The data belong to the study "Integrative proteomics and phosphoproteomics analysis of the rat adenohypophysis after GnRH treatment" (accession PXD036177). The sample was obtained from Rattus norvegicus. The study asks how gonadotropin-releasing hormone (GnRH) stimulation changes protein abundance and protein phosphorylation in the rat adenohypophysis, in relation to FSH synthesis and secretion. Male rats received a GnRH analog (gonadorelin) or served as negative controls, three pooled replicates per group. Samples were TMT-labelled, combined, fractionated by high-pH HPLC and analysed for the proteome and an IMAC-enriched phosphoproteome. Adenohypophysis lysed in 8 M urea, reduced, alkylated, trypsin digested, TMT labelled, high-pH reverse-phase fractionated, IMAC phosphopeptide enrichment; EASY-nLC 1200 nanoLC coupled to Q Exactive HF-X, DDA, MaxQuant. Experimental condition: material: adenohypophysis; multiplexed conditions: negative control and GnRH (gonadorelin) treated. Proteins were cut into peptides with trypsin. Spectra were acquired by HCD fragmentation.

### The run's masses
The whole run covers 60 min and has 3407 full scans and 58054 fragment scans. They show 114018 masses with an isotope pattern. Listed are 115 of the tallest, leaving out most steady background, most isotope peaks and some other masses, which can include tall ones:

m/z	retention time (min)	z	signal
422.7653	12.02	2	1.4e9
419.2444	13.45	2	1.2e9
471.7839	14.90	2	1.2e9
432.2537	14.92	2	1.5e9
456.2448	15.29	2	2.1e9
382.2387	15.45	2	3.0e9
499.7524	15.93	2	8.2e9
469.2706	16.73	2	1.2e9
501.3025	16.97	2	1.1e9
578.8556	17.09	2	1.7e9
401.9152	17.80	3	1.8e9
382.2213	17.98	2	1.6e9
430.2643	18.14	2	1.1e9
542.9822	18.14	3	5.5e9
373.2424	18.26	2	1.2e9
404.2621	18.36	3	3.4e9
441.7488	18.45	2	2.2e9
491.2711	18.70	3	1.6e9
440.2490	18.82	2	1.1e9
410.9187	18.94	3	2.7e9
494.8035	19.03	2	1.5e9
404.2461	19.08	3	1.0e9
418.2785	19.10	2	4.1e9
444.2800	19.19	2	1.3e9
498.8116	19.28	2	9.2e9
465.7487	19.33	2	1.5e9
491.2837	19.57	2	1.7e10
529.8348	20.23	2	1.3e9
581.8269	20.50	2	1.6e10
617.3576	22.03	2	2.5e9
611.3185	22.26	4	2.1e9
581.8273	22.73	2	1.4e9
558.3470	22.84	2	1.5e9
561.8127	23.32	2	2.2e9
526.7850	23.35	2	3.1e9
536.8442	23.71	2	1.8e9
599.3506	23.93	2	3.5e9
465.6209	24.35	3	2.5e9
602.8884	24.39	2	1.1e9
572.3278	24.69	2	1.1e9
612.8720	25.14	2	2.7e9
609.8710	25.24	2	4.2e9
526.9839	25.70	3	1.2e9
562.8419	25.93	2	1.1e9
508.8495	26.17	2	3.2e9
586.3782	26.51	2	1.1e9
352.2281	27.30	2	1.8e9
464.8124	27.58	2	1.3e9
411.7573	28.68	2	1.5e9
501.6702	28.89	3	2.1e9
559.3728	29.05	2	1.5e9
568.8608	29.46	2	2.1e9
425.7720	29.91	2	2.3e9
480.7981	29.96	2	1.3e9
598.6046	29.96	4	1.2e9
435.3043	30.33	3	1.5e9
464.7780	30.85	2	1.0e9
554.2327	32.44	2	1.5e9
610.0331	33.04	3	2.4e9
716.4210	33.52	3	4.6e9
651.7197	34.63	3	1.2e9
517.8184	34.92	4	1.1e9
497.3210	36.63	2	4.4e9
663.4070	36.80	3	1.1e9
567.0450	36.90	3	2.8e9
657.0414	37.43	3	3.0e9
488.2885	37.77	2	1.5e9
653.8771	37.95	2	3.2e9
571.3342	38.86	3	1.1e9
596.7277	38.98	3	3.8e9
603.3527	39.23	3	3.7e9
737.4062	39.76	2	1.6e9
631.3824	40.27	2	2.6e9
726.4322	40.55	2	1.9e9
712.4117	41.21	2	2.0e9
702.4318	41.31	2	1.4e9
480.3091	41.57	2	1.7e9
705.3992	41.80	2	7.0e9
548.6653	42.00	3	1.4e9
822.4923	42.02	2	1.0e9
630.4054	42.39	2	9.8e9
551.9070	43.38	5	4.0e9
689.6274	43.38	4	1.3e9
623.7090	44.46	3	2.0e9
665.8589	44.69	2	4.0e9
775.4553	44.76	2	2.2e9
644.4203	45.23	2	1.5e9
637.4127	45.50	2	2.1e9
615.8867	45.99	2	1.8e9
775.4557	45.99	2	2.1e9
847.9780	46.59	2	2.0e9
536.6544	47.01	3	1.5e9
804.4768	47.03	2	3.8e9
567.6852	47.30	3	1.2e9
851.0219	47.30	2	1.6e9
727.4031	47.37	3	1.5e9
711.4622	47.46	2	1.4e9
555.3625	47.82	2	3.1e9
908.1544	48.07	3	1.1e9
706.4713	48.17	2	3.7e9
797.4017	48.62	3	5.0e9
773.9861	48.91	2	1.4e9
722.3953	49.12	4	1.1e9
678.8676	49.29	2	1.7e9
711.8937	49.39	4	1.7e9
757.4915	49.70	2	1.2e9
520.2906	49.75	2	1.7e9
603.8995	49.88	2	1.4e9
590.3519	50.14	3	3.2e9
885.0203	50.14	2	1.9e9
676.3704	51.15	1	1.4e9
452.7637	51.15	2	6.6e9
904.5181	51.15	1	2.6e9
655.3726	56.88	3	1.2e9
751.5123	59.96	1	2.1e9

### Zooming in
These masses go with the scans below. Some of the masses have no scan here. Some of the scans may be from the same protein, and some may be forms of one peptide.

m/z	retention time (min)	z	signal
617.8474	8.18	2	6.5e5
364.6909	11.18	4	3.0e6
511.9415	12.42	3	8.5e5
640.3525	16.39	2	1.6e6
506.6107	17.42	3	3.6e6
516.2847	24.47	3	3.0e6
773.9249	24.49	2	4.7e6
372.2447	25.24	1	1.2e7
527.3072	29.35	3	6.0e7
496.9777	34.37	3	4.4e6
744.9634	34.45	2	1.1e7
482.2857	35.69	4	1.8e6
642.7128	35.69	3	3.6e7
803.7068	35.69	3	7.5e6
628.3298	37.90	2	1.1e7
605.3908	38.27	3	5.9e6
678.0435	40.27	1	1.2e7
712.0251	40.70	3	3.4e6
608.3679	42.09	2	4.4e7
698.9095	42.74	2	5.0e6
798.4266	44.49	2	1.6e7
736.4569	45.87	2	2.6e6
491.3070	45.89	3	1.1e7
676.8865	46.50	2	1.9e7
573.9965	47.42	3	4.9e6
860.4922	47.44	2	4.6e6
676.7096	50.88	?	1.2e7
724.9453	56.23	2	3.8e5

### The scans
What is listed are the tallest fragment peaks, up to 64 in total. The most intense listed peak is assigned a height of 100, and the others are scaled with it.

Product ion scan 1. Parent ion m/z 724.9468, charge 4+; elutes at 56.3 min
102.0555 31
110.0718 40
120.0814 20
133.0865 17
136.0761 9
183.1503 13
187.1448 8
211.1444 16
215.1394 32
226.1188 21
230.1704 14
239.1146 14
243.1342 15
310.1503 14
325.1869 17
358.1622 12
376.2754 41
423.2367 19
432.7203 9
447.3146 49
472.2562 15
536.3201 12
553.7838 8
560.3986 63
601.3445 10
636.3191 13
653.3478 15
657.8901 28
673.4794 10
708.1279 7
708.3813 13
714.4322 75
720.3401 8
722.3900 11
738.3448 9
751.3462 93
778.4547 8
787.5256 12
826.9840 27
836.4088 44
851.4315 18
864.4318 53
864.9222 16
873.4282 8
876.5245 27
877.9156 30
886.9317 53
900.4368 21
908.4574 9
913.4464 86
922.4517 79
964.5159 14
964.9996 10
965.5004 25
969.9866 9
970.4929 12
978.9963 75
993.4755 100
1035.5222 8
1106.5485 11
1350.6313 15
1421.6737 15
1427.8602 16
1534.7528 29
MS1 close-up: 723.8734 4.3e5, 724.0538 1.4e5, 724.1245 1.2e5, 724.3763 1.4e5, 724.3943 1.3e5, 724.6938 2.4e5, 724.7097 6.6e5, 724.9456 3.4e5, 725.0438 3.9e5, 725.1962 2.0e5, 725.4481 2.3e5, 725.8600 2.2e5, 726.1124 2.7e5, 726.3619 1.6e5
Ion assignments:
E immonium	102.0555
F immonium	120.0814
whole tag	230.1704
internal PQV	325.1869
y1	376.2754
y2	447.3146
b4-17^2+	472.2562
y3	560.3986
b6^2+	601.3445
b7^2+	657.8901
y4	673.4794
b8^2+	714.4322
y5	787.5256
b10^2+	826.9840
b11^2+	876.5245
b8	1427.8602
Candidates, best first:
  (tmt)-DEK(tmt)EQLIIPQVPLFNILAK(tmt) isolated at M+1 (confidence 0.99)

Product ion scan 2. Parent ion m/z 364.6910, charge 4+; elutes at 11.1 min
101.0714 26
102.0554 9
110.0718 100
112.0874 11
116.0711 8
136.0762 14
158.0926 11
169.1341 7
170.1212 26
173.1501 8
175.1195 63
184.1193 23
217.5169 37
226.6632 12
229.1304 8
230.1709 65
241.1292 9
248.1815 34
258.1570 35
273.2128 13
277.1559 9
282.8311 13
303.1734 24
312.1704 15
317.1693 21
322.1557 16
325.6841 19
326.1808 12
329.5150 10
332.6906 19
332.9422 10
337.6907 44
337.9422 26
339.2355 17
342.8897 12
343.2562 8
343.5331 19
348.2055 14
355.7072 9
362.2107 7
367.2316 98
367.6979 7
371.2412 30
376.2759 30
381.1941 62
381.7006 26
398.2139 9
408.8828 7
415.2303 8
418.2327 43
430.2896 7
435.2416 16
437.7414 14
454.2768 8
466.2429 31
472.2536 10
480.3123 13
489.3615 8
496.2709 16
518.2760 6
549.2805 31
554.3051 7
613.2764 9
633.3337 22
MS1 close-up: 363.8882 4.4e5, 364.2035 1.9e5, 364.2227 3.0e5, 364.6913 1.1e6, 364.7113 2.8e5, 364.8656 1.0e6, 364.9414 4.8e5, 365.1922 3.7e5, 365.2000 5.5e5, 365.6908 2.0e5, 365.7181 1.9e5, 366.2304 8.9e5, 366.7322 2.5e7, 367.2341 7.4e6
Ion assignments:
Q immonium	101.0714
E immonium	102.0554
H immonium	110.0718
R-17 immonium	112.0874
y1-17	158.0926
y1	175.1195
b1^2+	184.1193
whole tag	230.1709
y2-64	258.1570
b3^2+	317.1693
y2	322.1557
a1	339.2355
b1	367.2316
y3-64	371.2412
b4^2+	381.1941
y3	435.2416
b5^2+	437.7414
b2	496.2709
y4-64	518.2760
b3	633.3337
Candidates, best first:
  (tmt)-HEHQLM(ox)LM(ox)R (confidence 0.99)

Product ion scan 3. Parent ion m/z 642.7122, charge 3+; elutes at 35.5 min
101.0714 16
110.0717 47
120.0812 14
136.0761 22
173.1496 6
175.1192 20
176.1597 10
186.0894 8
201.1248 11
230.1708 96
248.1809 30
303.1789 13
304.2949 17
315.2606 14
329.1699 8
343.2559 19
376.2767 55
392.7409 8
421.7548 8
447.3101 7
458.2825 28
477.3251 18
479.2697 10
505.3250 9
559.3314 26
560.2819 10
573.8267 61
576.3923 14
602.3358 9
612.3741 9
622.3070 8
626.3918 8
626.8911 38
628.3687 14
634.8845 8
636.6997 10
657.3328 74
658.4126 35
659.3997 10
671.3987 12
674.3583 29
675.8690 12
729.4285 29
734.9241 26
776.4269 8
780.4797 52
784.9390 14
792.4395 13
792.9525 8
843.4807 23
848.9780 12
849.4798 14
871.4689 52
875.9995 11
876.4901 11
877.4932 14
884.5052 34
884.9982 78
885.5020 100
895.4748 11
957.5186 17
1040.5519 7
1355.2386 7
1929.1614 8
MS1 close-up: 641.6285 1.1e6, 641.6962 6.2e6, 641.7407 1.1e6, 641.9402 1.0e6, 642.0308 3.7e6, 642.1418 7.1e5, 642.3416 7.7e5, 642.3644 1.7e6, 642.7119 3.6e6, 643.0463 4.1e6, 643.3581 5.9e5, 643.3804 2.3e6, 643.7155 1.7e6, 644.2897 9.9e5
Ion assignments:
F immonium	120.0812
whole tag	230.1708
a1	315.2606
b1	343.2559
y1	376.2767
b2	458.2825
y2	477.3251
b3	559.3314
b6^2+	573.8267
y3	576.3923
b7^2+	602.3358
y7^2+	626.8911
parent-18^3+	636.6997
b4	674.3583
b8^2+	675.8690
y9^2+	734.9241
y5	780.4797
y10^2+	792.4395
y6-18	877.4932
Candidates, best first:
  (tmt)-IDTDK(tmt)DGFVTK(tmt) (confidence 0.99)
Likely co-fragmented peptide: (tmt)-SELVANNVTLPAGEQR (3+, m/z 643.02): y1 175.1192, y2 303.1789, y5 560.2819, y6 657.3328, b6 843.4807, y8 871.4689, b7 957.5186

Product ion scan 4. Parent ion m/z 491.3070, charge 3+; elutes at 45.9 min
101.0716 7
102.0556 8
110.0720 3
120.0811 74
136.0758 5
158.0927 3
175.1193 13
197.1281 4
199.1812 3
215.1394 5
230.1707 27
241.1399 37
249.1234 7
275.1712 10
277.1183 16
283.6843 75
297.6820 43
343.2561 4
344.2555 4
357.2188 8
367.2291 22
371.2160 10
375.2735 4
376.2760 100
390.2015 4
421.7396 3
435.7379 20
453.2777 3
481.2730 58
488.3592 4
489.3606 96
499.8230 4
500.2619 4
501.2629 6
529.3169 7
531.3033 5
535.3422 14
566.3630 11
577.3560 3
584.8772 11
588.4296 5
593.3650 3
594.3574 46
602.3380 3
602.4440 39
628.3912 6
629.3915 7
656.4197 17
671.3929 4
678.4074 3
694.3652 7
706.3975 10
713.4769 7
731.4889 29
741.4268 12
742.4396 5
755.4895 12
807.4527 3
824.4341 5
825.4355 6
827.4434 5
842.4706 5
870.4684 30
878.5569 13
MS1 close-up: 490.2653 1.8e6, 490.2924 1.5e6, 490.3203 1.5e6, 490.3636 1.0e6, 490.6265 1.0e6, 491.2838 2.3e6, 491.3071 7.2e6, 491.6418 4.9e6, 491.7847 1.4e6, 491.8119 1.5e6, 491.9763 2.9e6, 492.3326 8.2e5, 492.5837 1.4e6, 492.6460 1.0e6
Ion assignments:
E immonium	102.0556
H immonium	110.0720
F immonium	120.0811
whole tag	230.1707
b2^2+	241.1399
internal FE-28	249.1234
internal FE	277.1183
b3^2+	297.6820
b1	367.2291
b4^2+	371.2160
y1	376.2760
internal IFE	390.2015
b5^2+	435.7379
a2	453.2777
b2	481.2730
y2	489.3606
a3	566.3630
b3	594.3574
y3	602.4440
y4-18	713.4769
y4	731.4889
b4	741.4268
a5	842.4706
b5	870.4684
y5	878.5569
Candidates, best first:
  (tmt)-HNIFEILK(tmt) (confidence 0.99)

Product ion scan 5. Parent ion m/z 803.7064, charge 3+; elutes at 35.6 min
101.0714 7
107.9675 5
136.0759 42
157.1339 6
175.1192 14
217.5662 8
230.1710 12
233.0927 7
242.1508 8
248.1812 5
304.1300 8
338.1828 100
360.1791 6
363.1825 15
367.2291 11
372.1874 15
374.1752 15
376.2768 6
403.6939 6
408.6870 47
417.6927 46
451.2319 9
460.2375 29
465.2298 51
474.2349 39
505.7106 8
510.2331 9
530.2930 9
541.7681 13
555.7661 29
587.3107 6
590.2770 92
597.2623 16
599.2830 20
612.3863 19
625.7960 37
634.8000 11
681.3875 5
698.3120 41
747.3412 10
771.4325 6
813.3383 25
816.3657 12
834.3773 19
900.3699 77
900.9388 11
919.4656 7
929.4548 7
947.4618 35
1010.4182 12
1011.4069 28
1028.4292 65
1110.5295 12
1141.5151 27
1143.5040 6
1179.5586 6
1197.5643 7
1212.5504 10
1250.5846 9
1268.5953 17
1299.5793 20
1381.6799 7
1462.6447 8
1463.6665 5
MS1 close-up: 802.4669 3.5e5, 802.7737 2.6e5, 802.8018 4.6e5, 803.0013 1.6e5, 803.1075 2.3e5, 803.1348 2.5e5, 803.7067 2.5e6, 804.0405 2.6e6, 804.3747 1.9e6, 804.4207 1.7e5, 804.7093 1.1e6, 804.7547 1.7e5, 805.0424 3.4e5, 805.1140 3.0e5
Ion assignments:
Q immonium	101.0714
Y immonium	136.0759
y1	175.1192
whole tag	230.1710
internal IQ	242.1508
y2	338.1828
b1	367.2291
b4^2+	374.1752
b5-18^2+	408.6870
b5^2+	417.6927
b6-18^2+	465.2298
b6^2+	474.2349
y9-18^2+	505.7106
y4	510.2331
b2	530.2930
b7^2+	555.7661
b3	587.3107
b8-18^2+	590.2770
y5	597.2623
b8^2+	599.2830
b9-18^2+	625.7960
b9^2+	634.8000
y6	698.3120
b4	747.3412
y7	813.3383
b5-18	816.3657
b5	834.3773
y8	900.3699
a6	919.4656
b6-18	929.4548
b6	947.4618
y9-18	1010.4182
y9-17	1011.4069
y9	1028.4292
b7	1110.5295
y10	1141.5151
b8	1197.5643
y11	1212.5504
b9-18	1250.5846
b9	1268.5953
y12	1299.5793
b10	1381.6799
y13	1462.6447
Candidates, best first:
  (tmt)-HYGC(cam)SLYSAIQSDTSGDYR (confidence 0.99)

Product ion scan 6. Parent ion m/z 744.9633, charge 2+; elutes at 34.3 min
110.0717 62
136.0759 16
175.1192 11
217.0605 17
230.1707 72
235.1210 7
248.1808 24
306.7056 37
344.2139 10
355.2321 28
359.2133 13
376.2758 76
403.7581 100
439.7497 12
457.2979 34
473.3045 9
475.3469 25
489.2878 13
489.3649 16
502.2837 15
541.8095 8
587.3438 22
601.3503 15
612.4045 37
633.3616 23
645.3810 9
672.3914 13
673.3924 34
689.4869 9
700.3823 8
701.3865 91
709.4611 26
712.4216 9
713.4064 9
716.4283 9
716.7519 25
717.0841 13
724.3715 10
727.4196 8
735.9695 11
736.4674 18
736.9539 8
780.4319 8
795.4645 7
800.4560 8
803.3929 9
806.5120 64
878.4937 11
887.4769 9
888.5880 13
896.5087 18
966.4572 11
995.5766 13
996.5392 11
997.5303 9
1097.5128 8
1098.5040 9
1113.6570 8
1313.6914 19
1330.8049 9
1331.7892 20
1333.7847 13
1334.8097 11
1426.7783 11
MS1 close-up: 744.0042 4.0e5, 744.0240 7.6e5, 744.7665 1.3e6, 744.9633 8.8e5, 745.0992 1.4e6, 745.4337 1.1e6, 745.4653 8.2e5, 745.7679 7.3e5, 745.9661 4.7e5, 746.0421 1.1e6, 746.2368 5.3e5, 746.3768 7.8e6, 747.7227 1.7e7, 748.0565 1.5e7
Ion assignments:
whole tag	230.1707
y1	376.2758
y2	489.3649
b3	502.2837
b4	601.3503
b5	672.3914
y4	689.4869
parent-18^2+	735.9695
parent-17^2+	736.4674
b6	800.4560
b7	887.4769
y6	888.5880
b9	1113.6570
Candidates, best first:
  (tmt)-SGQVAQSILK(tmt) (confidence 0.90)
Likely co-fragmented peptide: (tmt)-NLPPSGTVSSSGIPPHVK(tmt) (3+, m/z 744.77): b2 457.2979, y2 475.3469, y3 612.4045, y4 709.4611, b6 795.4645, y5 806.5120, b7 896.5087, b8 995.5766, b12 1313.6914, b13 1426.7783

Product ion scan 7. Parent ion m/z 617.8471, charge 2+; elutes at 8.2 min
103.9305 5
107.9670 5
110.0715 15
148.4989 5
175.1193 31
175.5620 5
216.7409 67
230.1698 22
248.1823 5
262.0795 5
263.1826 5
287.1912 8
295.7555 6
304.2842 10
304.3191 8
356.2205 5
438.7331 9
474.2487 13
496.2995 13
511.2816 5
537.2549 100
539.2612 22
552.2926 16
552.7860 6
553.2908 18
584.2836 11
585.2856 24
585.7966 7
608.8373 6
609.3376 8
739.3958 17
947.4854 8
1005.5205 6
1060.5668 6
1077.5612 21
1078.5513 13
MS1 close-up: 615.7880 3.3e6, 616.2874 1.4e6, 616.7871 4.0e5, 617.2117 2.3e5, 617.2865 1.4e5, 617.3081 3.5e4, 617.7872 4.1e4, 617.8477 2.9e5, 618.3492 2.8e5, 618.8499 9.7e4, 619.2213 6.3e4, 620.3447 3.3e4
Ion assignments:
H immonium	110.0715
y1	175.1193
whole tag	230.1698
b1	287.1912
b6^2+	438.7331
b7^2+	474.2487
y4	496.2995
b3	511.2816
parent-18^2+	608.8373
parent-17^2+	609.3376
b5	739.3958
b7	947.4854
b8	1060.5668
Candidates, best first:
  (tmt)-GHSVEHALR (confidence 0.80)

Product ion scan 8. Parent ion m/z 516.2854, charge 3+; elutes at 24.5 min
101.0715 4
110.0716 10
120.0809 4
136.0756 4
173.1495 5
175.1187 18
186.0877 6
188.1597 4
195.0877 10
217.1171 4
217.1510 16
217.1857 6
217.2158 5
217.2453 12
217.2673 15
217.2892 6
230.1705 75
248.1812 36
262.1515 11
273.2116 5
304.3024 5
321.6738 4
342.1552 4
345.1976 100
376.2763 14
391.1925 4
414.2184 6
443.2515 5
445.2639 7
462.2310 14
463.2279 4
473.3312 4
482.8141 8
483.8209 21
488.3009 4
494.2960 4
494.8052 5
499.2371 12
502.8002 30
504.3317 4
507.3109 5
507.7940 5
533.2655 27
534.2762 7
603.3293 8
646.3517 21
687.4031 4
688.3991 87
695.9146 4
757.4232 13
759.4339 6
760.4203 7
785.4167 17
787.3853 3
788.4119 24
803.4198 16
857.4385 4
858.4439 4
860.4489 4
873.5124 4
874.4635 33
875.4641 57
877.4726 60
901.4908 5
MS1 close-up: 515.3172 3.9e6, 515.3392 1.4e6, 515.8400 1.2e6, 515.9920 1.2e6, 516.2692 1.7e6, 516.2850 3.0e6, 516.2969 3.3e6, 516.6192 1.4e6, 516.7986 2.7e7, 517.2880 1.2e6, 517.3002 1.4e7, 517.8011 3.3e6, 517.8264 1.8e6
Ion assignments:
Q immonium	101.0715
y1	175.1187
whole tag	230.1705
y2	262.1515
y3	391.1925
b2	445.2639
y4	462.2310
a3	488.3009
y5	533.2655
b4	603.3293
y6	646.3517
y7	759.4339
b6	788.4119
b7	901.4908
Candidates, best first:
  (tmt)-SQASGQLLAAESR (confidence 0.99)

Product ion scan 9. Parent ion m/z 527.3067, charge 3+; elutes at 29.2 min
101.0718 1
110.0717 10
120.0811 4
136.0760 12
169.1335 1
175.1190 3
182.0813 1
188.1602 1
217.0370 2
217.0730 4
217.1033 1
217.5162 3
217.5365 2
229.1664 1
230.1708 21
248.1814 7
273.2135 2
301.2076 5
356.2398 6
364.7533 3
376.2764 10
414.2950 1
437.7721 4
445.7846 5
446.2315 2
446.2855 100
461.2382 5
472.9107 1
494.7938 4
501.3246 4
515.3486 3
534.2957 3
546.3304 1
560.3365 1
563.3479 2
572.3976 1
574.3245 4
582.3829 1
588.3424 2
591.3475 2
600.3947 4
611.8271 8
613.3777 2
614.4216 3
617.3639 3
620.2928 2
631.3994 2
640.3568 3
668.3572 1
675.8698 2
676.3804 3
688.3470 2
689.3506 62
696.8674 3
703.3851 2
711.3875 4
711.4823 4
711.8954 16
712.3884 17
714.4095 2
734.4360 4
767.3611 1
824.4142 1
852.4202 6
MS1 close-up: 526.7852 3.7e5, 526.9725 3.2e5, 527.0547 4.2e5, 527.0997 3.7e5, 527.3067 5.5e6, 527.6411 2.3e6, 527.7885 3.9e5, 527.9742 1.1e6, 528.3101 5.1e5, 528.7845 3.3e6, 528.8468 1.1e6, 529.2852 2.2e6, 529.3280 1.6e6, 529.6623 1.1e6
Ion assignments:
Y immonium	136.0760
whole tag	230.1708
a1	273.2135
b1	301.2076
y4-17^2+	356.2398
y4^2+	364.7533
y1	376.2764
y5-17^2+	437.7721
y5^2+	446.2855
b2	461.2382
y6-18^2+	494.7938
y2-17	515.3486
a3	546.3304
y7^2+	560.3365
b3	574.3245
y3-17	614.4216
y8^2+	640.3568
b4	689.3506
a5	824.4142
b5	852.4202
Candidates, best first:
  (tmt)-AC(cam)LDYPVRK(tmt) (confidence 0.99)

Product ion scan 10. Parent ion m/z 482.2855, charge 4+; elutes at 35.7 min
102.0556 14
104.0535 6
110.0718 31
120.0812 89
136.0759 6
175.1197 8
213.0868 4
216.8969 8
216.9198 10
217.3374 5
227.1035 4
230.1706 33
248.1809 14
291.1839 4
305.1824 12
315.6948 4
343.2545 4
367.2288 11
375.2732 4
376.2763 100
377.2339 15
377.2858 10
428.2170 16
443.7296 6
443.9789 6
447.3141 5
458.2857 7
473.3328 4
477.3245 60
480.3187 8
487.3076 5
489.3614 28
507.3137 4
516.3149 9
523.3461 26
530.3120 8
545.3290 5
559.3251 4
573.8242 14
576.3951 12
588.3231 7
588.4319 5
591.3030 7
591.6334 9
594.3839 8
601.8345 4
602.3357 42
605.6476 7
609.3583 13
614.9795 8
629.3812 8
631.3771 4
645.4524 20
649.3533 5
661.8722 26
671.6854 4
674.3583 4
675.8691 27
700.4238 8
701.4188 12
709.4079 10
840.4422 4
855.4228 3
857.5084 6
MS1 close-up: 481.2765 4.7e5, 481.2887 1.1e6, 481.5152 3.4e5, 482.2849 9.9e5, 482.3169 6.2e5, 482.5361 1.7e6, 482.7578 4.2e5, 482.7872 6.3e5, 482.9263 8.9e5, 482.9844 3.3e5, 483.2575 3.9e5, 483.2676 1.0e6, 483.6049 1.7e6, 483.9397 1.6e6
Same neutral mass as scan 3, in a different charge state and at about the same time. Shared peaks include scan 3's b3, b4, b6^2+, b7^2+, b8^2+, y1, y2 and y3.
Ion assignments:
F immonium	120.0812
whole tag	230.1706
b1	343.2545
y1	376.2763
b2	458.2857
y2	477.3245
b5^2+	516.3149
internal K(tmt)DG	530.3120
b3	559.3251
b6^2+	573.8242
y3	576.3951
internal DK(tmt)D	588.3231
b7^2+	602.3357
b4	674.3583
b8^2+	675.8691
Candidates, best first:
  (tmt)-IDTDK(tmt)DGFVTK(tmt) (confidence 0.99)

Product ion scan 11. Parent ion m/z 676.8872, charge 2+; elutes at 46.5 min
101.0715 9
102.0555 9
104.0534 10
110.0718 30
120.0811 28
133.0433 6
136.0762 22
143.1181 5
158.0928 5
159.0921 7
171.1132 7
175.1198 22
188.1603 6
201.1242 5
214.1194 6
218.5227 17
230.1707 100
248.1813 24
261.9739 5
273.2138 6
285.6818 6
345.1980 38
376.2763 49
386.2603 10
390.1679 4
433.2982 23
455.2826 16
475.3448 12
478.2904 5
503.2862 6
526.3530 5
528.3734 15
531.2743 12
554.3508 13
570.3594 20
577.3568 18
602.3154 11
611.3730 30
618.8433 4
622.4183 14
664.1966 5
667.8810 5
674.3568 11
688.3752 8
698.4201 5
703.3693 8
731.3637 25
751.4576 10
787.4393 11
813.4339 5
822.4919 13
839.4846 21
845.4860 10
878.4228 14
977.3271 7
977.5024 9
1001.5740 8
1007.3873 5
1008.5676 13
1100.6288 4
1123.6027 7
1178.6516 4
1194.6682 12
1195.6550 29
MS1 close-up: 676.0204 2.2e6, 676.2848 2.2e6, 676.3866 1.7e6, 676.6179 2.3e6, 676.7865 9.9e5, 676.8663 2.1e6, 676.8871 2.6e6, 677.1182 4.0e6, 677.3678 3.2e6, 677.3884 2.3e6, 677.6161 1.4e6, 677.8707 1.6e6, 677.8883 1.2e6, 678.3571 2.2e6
Ion assignments:
E immonium	102.0555
F immonium	120.0811
W immonium	159.0921
whole tag	230.1707
b1	345.1980
y1	376.2763
y2	475.3448
a2	503.2862
b2	531.2743
b3	602.3154
y3	622.4183
parent-18^2+	667.8810
b4	731.3637
y4	751.4576
y5	822.4919
b5	878.4228
b6	977.5024
y6	1008.5676
Candidates, best first:
  (tmt)-DWAEFVK(tmt) (confidence 0.99)

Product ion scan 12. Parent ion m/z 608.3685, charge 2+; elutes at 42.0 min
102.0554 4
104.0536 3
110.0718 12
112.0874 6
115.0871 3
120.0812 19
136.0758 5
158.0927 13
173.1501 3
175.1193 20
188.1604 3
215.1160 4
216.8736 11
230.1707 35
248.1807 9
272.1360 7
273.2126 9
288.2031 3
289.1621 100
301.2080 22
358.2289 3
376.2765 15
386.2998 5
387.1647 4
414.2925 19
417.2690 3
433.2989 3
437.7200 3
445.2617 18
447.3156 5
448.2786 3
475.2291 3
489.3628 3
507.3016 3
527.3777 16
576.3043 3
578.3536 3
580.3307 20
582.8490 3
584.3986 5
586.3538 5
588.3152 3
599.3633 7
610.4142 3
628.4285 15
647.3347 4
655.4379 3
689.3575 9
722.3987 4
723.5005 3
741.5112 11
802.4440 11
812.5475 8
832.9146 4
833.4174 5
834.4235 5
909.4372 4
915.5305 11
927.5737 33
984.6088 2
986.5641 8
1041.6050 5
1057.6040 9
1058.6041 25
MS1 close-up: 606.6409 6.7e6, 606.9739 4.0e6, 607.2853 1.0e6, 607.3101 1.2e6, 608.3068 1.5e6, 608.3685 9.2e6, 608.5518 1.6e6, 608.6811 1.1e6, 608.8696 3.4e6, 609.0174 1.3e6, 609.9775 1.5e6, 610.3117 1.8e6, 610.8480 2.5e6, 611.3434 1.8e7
Ion assignments:
R-17 immonium	112.0874
y1-17	158.0927
y1	175.1193
y2-17	215.1160
whole tag	230.1707
y3-17	272.1360
a1	273.2126
y3	289.1621
b1	301.2080
a2	386.2998
y4-17	387.1647
b2	414.2925
y5	475.2291
b3	527.3777
y6	588.3152
parent-18^2+	599.3633
b4-18	610.4142
b4	628.4285
y7	689.3575
b5-18	723.5005
b5	741.5112
y8	802.4440
b6	812.5475
y9	915.5305
b7	927.5737
b8	984.6088
b9	1041.6050
Candidates, best first:
  (tmt)-ALLTLADGGR (confidence 0.99)

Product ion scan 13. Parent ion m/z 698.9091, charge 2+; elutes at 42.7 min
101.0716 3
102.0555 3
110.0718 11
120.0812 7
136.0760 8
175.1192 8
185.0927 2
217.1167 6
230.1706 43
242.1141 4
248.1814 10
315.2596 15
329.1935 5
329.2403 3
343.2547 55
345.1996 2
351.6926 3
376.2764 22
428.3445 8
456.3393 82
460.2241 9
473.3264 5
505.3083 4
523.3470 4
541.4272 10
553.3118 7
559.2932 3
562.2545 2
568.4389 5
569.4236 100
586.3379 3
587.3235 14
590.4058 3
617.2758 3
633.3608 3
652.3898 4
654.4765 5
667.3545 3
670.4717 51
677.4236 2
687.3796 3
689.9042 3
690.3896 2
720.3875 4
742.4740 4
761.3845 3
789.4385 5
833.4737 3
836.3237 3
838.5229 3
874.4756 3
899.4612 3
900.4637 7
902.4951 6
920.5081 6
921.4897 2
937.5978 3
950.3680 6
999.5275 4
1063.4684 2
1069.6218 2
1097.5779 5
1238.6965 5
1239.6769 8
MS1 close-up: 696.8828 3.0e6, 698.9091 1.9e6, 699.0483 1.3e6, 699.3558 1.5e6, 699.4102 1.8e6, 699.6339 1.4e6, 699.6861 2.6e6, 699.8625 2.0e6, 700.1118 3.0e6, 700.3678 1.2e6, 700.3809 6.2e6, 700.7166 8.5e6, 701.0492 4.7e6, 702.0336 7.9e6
Ion assignments:
F immonium	120.0812
whole tag	230.1706
b1	345.1996
y1	376.2764
b2	460.2241
y2	523.3470
b3	559.2932
parent-18^2+	689.9042
parent-17^2+	690.3896
b5	761.3845
y5	838.5229
b6	874.4756
y6	937.5978
Candidates, best first:
  (tmt)-DDVTTIFK(tmt) (confidence 0.90)

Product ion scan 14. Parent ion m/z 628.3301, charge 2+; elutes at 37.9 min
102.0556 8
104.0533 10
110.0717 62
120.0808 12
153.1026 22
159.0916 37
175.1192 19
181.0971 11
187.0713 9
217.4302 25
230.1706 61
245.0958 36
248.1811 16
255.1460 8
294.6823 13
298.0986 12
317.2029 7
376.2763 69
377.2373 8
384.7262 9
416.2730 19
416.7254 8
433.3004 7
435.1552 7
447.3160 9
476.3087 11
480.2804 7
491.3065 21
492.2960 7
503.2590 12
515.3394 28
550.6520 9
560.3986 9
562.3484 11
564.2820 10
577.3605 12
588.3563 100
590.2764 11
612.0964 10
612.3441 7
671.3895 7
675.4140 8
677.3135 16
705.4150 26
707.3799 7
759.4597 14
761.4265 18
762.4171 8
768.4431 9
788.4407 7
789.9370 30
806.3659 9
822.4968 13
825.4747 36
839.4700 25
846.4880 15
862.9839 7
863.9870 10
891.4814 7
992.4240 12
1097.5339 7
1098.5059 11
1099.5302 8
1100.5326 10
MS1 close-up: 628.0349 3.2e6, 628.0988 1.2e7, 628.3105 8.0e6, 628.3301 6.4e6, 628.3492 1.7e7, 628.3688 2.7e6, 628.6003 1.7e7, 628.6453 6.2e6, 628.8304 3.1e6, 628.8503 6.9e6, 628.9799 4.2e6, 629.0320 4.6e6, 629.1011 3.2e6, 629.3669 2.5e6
Ion assignments:
F immonium	120.0808
y1	175.1192
whole tag	230.1706
b1	377.2373
b4	707.3799
Candidates, best first:
  (tmt)-FGC(cam)IC(cam)TLR (confidence 0.90)

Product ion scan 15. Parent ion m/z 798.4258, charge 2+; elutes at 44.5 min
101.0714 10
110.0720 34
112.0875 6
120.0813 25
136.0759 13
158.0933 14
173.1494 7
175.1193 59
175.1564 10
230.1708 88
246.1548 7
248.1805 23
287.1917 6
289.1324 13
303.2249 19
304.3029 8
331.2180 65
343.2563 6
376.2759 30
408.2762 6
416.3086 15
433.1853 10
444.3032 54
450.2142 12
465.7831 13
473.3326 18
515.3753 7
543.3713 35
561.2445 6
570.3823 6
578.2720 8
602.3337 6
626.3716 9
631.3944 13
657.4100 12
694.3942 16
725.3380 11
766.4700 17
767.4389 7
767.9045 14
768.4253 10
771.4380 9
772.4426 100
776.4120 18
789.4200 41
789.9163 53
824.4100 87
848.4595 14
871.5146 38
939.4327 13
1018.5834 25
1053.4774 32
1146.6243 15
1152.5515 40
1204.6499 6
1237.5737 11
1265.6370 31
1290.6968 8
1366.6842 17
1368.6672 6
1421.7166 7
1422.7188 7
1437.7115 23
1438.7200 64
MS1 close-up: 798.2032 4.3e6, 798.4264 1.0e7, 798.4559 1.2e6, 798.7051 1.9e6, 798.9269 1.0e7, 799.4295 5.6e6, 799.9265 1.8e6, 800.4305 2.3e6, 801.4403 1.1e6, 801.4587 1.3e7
Ion assignments:
Q immonium	101.0714
R-17 immonium	112.0875
F immonium	120.0813
y1-17	158.0933
y1	175.1193
whole tag	230.1708
y2-17	289.1324
a1	303.2249
b1	331.2180
a2	416.3086
y4-17	433.1853
b2	444.3032
y4	450.2142
a3	515.3753
b3	543.3713
y5-17	561.2445
y5	578.2720
b4	657.4100
y6	725.3380
b5	772.4426
parent-18^2+	789.4200
parent-17^2+	789.9163
y7	824.4100
b6	871.5146
y8	939.4327
b7	1018.5834
y9	1053.4774
b8	1146.6243
y10	1152.5515
y11	1265.6370
b10	1290.6968
b11	1421.7166
b11 iso1	1422.7188
Candidates, best first:
  (tmt)-TIVNDVFQGSMR (confidence 0.99)

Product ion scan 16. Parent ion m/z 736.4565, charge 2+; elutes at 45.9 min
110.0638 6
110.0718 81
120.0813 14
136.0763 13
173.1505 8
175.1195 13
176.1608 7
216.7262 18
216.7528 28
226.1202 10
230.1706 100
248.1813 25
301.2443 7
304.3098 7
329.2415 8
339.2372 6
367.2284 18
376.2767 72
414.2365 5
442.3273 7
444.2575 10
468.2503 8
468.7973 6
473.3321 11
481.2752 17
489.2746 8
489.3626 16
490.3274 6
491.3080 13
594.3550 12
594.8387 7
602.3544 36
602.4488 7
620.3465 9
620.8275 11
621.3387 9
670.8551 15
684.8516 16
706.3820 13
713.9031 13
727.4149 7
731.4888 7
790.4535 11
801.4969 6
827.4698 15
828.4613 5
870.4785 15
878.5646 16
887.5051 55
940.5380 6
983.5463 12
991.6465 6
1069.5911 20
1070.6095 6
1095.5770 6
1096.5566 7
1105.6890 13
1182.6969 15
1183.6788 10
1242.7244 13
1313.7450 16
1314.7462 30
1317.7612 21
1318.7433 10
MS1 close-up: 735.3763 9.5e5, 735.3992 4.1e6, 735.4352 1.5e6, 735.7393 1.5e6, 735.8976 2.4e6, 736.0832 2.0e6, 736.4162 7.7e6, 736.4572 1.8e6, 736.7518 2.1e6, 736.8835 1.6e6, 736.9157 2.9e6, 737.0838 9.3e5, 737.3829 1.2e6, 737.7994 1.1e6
The same neutral mass as scan 4, in a different charge state and at about the same time. The peaks in common include that scan's b2, b3, b5, y1, y2, y3, y4 and y5.
Ion assignments:
H immonium	110.0718
F immonium	120.0813
whole tag	230.1706
a1	339.2372
b1	367.2284
y1	376.2767
b2	481.2752
y2	489.3626
b3	594.3550
y3	602.4488
y4	731.4888
b5	870.4785
y5	878.5646
b6	983.5463
y6	991.6465
y7	1105.6890
Candidates, best first:
  (tmt)-HNIFEILK(tmt) (confidence 0.99)

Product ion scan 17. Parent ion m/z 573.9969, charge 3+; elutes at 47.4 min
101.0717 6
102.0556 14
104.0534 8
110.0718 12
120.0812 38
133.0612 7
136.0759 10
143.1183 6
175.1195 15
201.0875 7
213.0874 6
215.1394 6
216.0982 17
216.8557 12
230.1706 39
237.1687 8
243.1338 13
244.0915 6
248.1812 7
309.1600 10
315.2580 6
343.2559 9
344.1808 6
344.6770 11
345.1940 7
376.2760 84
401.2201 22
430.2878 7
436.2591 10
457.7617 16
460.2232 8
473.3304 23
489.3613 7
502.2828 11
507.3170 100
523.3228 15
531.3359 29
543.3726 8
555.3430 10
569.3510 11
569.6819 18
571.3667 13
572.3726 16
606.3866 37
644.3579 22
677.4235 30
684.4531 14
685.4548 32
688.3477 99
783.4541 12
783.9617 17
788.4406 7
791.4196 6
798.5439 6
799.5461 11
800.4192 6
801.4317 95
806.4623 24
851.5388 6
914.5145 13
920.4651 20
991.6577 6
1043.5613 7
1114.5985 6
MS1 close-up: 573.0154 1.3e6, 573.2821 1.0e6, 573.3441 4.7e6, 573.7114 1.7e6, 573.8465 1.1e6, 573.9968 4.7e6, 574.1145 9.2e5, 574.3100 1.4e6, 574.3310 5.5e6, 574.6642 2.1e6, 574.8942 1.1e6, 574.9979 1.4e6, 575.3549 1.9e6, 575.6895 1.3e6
Ion assignments:
Q immonium	101.0717
E immonium	102.0556
M immonium	104.0534
internal EA	201.0875
internal IE-28	215.1394
internal SQ	216.0982
whole tag	230.1706
internal IE	243.1338
y1	376.2760
b3	502.2828
y2	507.3170
y3	606.3866
y4	677.4235
b5	688.3477
b6	801.4317
y5	806.4623
b7	914.5145
b8	1043.5613
b9	1114.5985
Candidates, best first:
  (tmt)-GSQADLIEAVMK(tmt) (confidence 0.99)

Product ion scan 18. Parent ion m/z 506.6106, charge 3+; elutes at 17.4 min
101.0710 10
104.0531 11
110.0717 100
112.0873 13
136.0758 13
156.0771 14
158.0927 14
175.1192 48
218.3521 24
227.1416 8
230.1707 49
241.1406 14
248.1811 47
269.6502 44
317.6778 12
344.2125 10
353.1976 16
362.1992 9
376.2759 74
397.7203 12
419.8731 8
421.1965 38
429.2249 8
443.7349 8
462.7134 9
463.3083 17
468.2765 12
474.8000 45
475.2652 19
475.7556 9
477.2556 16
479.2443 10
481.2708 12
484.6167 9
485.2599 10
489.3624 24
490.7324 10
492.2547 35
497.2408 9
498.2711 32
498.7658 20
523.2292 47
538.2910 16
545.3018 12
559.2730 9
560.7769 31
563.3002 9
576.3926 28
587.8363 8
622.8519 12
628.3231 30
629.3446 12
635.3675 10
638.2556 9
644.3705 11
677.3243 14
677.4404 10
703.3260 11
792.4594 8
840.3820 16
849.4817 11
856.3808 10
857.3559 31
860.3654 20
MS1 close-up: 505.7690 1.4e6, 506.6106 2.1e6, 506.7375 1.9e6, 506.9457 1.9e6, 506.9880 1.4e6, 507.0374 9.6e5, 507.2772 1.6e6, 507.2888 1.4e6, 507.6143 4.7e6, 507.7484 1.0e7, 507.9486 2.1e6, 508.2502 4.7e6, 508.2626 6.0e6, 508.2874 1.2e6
Ion assignments:
M immonium	104.0531
H immonium	110.0717
whole tag	230.1707
b2^2+	241.1406
b3^2+	269.6502
b1	344.2125
y1	376.2759
b6^2+	421.1965
b7-18^2+	462.7134
b2	481.2708
y2	489.3624
b3	538.2910
y3	576.3926
y4	677.4404
y5	792.4594
y6	849.4817
Candidates, best first:
  (tmt)-NHGMGDTSIK(tmt) (confidence 0.99)

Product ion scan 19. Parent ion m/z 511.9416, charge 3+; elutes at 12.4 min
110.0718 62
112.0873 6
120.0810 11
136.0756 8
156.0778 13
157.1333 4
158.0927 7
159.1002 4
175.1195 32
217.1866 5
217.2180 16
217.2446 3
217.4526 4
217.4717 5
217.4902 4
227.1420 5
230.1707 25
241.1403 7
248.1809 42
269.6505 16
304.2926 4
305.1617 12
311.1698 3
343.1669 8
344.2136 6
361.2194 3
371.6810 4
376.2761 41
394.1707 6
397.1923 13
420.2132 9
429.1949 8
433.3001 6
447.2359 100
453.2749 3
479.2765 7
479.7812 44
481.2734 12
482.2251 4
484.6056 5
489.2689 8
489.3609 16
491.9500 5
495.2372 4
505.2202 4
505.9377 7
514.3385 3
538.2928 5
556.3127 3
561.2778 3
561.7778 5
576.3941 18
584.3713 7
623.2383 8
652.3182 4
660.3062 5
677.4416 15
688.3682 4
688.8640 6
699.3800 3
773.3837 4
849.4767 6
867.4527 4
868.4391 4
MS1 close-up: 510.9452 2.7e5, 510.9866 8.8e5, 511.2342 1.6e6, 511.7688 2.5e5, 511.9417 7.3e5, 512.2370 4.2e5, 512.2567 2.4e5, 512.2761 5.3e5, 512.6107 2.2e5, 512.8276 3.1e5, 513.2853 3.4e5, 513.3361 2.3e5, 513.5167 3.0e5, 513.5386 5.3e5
Compared with scan 18, the neutral mass is about 15.99 Da heavier. The peaks in common include that scan's b2, b2^2+, b3, b3^2+, y1, y2, y3 and y4. Shifted by that mass, divided by the ion's charge: that scan's b6^2+ to 429.1949.
Ion assignments:
H immonium	110.0718
whole tag	230.1707
b2^2+	241.1403
b3^2+	269.6505
b4^2+	343.1669
b1	344.2136
b5^2+	371.6810
y1	376.2761
b6^2+	429.1949
a2	453.2749
b2	481.2734
y2	489.3609
parent-18^3+	505.9377
b3	538.2928
y3	576.3941
y4	677.4416
Candidates, best first:
  (tmt)-NHGM(ox)GDTSIK(tmt) (confidence 0.99)

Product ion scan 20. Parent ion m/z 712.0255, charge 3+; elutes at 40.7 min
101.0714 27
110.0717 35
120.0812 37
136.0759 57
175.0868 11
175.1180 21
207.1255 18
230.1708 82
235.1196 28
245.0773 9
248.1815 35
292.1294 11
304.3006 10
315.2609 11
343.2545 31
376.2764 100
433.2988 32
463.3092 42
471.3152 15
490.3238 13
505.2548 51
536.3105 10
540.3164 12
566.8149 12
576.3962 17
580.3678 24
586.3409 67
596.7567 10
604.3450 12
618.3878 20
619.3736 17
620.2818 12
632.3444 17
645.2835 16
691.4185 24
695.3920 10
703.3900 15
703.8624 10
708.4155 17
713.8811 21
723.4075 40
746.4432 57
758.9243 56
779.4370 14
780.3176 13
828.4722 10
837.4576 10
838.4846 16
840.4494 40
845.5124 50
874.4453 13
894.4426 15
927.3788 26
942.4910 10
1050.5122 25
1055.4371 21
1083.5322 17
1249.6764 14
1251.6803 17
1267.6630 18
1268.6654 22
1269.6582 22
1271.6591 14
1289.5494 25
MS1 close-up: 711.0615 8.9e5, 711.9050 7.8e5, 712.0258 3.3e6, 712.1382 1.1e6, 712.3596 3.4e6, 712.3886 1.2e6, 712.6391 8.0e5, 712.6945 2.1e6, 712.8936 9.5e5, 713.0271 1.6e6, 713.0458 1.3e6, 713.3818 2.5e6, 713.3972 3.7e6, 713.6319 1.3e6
Ion assignments:
Q immonium	101.0714
H immonium	110.0717
F immonium	120.0812
y1	175.1180
whole tag	230.1708
a1	315.2609
b1	343.2545
b2	490.3238
y4	505.2548
b7^2+	540.3164
y9^2+	596.7567
b8^2+	604.3450
b3	618.3878
y5	620.2818
y10^2+	645.2835
b4	746.4432
y6	780.3176
b5-17	828.4722
b5	845.5124
y7	927.3788
y8	1055.4371
y10	1289.5494
Candidates, best first:
  (tmt)-LFQQVPHQFC(cam)N(deam)AVC(cam)R (confidence 0.99)

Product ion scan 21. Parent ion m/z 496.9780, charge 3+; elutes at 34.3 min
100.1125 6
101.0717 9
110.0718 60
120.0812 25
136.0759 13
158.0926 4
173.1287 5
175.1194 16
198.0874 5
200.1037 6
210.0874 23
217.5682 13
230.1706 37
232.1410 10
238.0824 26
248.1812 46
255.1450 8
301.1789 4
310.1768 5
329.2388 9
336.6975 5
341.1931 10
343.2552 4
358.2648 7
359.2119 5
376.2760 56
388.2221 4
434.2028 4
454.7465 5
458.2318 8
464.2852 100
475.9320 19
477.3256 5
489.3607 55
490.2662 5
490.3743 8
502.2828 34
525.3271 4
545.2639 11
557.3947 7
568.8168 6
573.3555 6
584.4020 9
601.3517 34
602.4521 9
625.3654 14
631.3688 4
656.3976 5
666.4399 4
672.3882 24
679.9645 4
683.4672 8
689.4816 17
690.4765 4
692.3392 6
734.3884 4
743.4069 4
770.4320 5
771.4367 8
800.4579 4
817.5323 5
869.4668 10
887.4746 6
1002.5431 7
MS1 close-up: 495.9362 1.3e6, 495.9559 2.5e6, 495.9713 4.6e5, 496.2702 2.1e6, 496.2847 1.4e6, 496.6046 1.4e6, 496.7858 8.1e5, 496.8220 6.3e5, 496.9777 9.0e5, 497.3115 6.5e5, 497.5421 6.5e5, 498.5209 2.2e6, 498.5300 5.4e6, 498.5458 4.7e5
The same neutral mass as scan 6, in a different charge state and at about the same time. Shared peaks include scan 6's b3, b4, b5, b6, b7, y1, y2 and y4.
Ion assignments:
Q immonium	101.0717
whole tag	230.1706
y1-18	358.2648
y1	376.2760
y2	489.3607
b3	502.2828
a4	573.3555
b4	601.3517
y3	602.4521
b5	672.3882
y4	689.4816
b6	800.4579
y5	817.5323
b7-18	869.4668
b7	887.4746
Candidates, best first:
  (tmt)-SGQVAQSILK(tmt) (confidence 0.99)

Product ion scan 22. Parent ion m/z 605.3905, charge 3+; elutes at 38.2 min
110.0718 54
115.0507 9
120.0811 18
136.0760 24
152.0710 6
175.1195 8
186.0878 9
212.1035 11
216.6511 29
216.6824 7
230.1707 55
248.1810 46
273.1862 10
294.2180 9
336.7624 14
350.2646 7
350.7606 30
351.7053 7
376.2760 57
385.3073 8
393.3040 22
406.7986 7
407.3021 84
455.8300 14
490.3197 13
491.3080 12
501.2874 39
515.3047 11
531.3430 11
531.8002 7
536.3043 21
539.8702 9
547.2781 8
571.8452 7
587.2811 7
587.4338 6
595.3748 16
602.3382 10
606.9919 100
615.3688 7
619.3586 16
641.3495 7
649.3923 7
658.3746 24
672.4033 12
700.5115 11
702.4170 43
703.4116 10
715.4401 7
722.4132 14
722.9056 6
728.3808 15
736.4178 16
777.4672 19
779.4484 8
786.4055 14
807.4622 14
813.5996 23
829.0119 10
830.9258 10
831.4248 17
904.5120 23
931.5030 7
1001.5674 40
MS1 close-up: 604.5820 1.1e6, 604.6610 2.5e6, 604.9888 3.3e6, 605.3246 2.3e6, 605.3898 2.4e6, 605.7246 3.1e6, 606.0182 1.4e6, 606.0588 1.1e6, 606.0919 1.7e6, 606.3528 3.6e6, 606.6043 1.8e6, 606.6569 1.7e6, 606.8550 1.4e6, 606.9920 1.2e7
Ion assignments:
whole tag	230.1707
b1^2+	294.2180
b2^2+	350.7606
y1	376.2760
b3^2+	407.3021
b4^2+	455.8300
y7^2+	501.2874
y2	536.3043
b6^2+	539.8702
b1	587.4338
y3	649.3923
b2	700.5115
y4	736.4178
y5	807.4622
b3	813.5996
y6	904.5120
y7	1001.5674
Candidates, best first:
  (tmt)-K(tmt)ILPPASLC(cam)K(tmt) (confidence 0.99)

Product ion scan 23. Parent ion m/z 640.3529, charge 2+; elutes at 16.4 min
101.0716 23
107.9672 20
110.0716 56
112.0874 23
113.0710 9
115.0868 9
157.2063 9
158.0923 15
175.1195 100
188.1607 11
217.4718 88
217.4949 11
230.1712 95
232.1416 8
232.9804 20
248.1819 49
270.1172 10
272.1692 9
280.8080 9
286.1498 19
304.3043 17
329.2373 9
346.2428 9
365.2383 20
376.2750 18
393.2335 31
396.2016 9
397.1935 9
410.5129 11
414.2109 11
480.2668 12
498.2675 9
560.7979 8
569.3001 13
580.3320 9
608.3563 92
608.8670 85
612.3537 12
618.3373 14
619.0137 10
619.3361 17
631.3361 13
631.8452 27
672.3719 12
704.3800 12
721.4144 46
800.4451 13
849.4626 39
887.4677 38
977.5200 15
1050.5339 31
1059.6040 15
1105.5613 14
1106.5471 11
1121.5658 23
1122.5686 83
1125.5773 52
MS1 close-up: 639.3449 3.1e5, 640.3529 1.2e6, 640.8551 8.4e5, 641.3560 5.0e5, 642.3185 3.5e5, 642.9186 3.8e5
Ion assignments:
Q immonium	101.0716
R-17 immonium	112.0874
y1-17	158.0923
y1	175.1195
whole tag	230.1712
y2-17	286.1498
a1	365.2383
b1	393.2335
y3-17	414.2109
b2	480.2668
internal QLQQ	498.2675
a3	580.3320
parent-18^2+	631.3361
parent-17^2+	631.8452
y5	672.3719
b4-17	704.3800
b4	721.4144
y6	800.4451
b5	849.4626
y7	887.4677
b6	977.5200
Candidates, best first:
  (tmt)-YSQLQQQR (confidence 0.99)

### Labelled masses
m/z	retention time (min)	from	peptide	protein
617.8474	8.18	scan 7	(tmt)-GHSVEHALR (uncertain)	a variant or close relative of Hspa12b, if the peptide is right
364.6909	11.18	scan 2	(tmt)-HEHQLM(ox)LM(ox)R	Pspc1
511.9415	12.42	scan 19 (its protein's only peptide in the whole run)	(tmt)-NHGM(ox)GDTSIK(tmt)	Dgcr8 (rests on one peptide)
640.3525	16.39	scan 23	(tmt)-YSQLQQQR	Tsc1
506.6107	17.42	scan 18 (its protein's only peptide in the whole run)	(tmt)-NHGMGDTSIK(tmt)	Dgcr8 (rests on one peptide)
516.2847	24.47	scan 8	(tmt)-SQASGQLLAAESR	Tsc1
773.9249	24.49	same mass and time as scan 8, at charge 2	(tmt)-SQASGQLLAAESR	Tsc1
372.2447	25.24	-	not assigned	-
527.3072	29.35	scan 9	(tmt)-AC(cam)LDYPVRK(tmt)	Pttg1ip
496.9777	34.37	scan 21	(tmt)-SGQVAQSILK(tmt)	Parp9
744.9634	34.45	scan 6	(tmt)-SGQVAQSILK(tmt)	Parp9
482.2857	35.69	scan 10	(tmt)-IDTDK(tmt)DGFVTK(tmt)	Calu
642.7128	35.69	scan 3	(tmt)-IDTDK(tmt)DGFVTK(tmt)	Calu
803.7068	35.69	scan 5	(tmt)-HYGC(cam)SLYSAIQSDTSGDYR	Anxa3
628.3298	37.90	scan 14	(tmt)-FGC(cam)IC(cam)TLR	Parp9
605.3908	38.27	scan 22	(tmt)-K(tmt)ILPPASLC(cam)K(tmt)	Pttg1ip
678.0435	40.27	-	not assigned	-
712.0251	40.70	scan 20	(tmt)-LFQQVPHQFC(cam)N(deam)AVC(cam)R	Parp9
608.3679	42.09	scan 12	(tmt)-ALLTLADGGR	Anxa3
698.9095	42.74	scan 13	(tmt)-DDVTTIFK(tmt)	Tsc1
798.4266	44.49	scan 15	(tmt)-TIVNDVFQGSMR	Usp39
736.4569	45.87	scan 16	(tmt)-HNIFEILK(tmt)	Parp9
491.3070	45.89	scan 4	(tmt)-HNIFEILK(tmt)	Parp9
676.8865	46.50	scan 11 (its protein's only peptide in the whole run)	(tmt)-DWAEFVK(tmt)	Dnal1 (rests on one peptide)
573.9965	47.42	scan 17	(tmt)-GSQADLIEAVMK(tmt)	Parp9
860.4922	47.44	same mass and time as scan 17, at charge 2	(tmt)-GSQADLIEAVMK(tmt)	Parp9
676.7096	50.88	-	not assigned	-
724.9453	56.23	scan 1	(tmt)-DEK(tmt)EQLIIPQVPLFNILAK(tmt) isolated at M+1	Usp39

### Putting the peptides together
- Scans 1 and 15: 2 peptides of Ubiquitin carboxyl-terminal hydrolase 39 (Usp39, A6IAA2). These scans cover residues 342-353 and 402-420 of its 568 residues.
- Scans 4, 6, 14, 16, 17, 20 and 21: 5 peptides of Poly (ADP-ribose) polymerase family, member 9 (Parp9, A0A8I6AD67). These scans cover residues 133-140, 154-161, 416-425, 660-671 and 774-788 of its 930 residues.
- Scans 5 and 12: 2 peptides of Annexin A3 (Anxa3, P14669). These scans cover residues 156-165 and 295-313 of its 324 residues.
- Scans 8, 13 and 23: 3 peptides of Hamartin (Tsc1, Q9Z136). These scans cover residues 23-30, 761-768 and 935-947 of its 1163 residues.
- Scans 9 and 22: 2 peptides of Pituitary tumor-transforming gene 1 protein-interacting protein (Pttg1ip, Q6P767). These scans cover residues 62-79 of its 174 residues.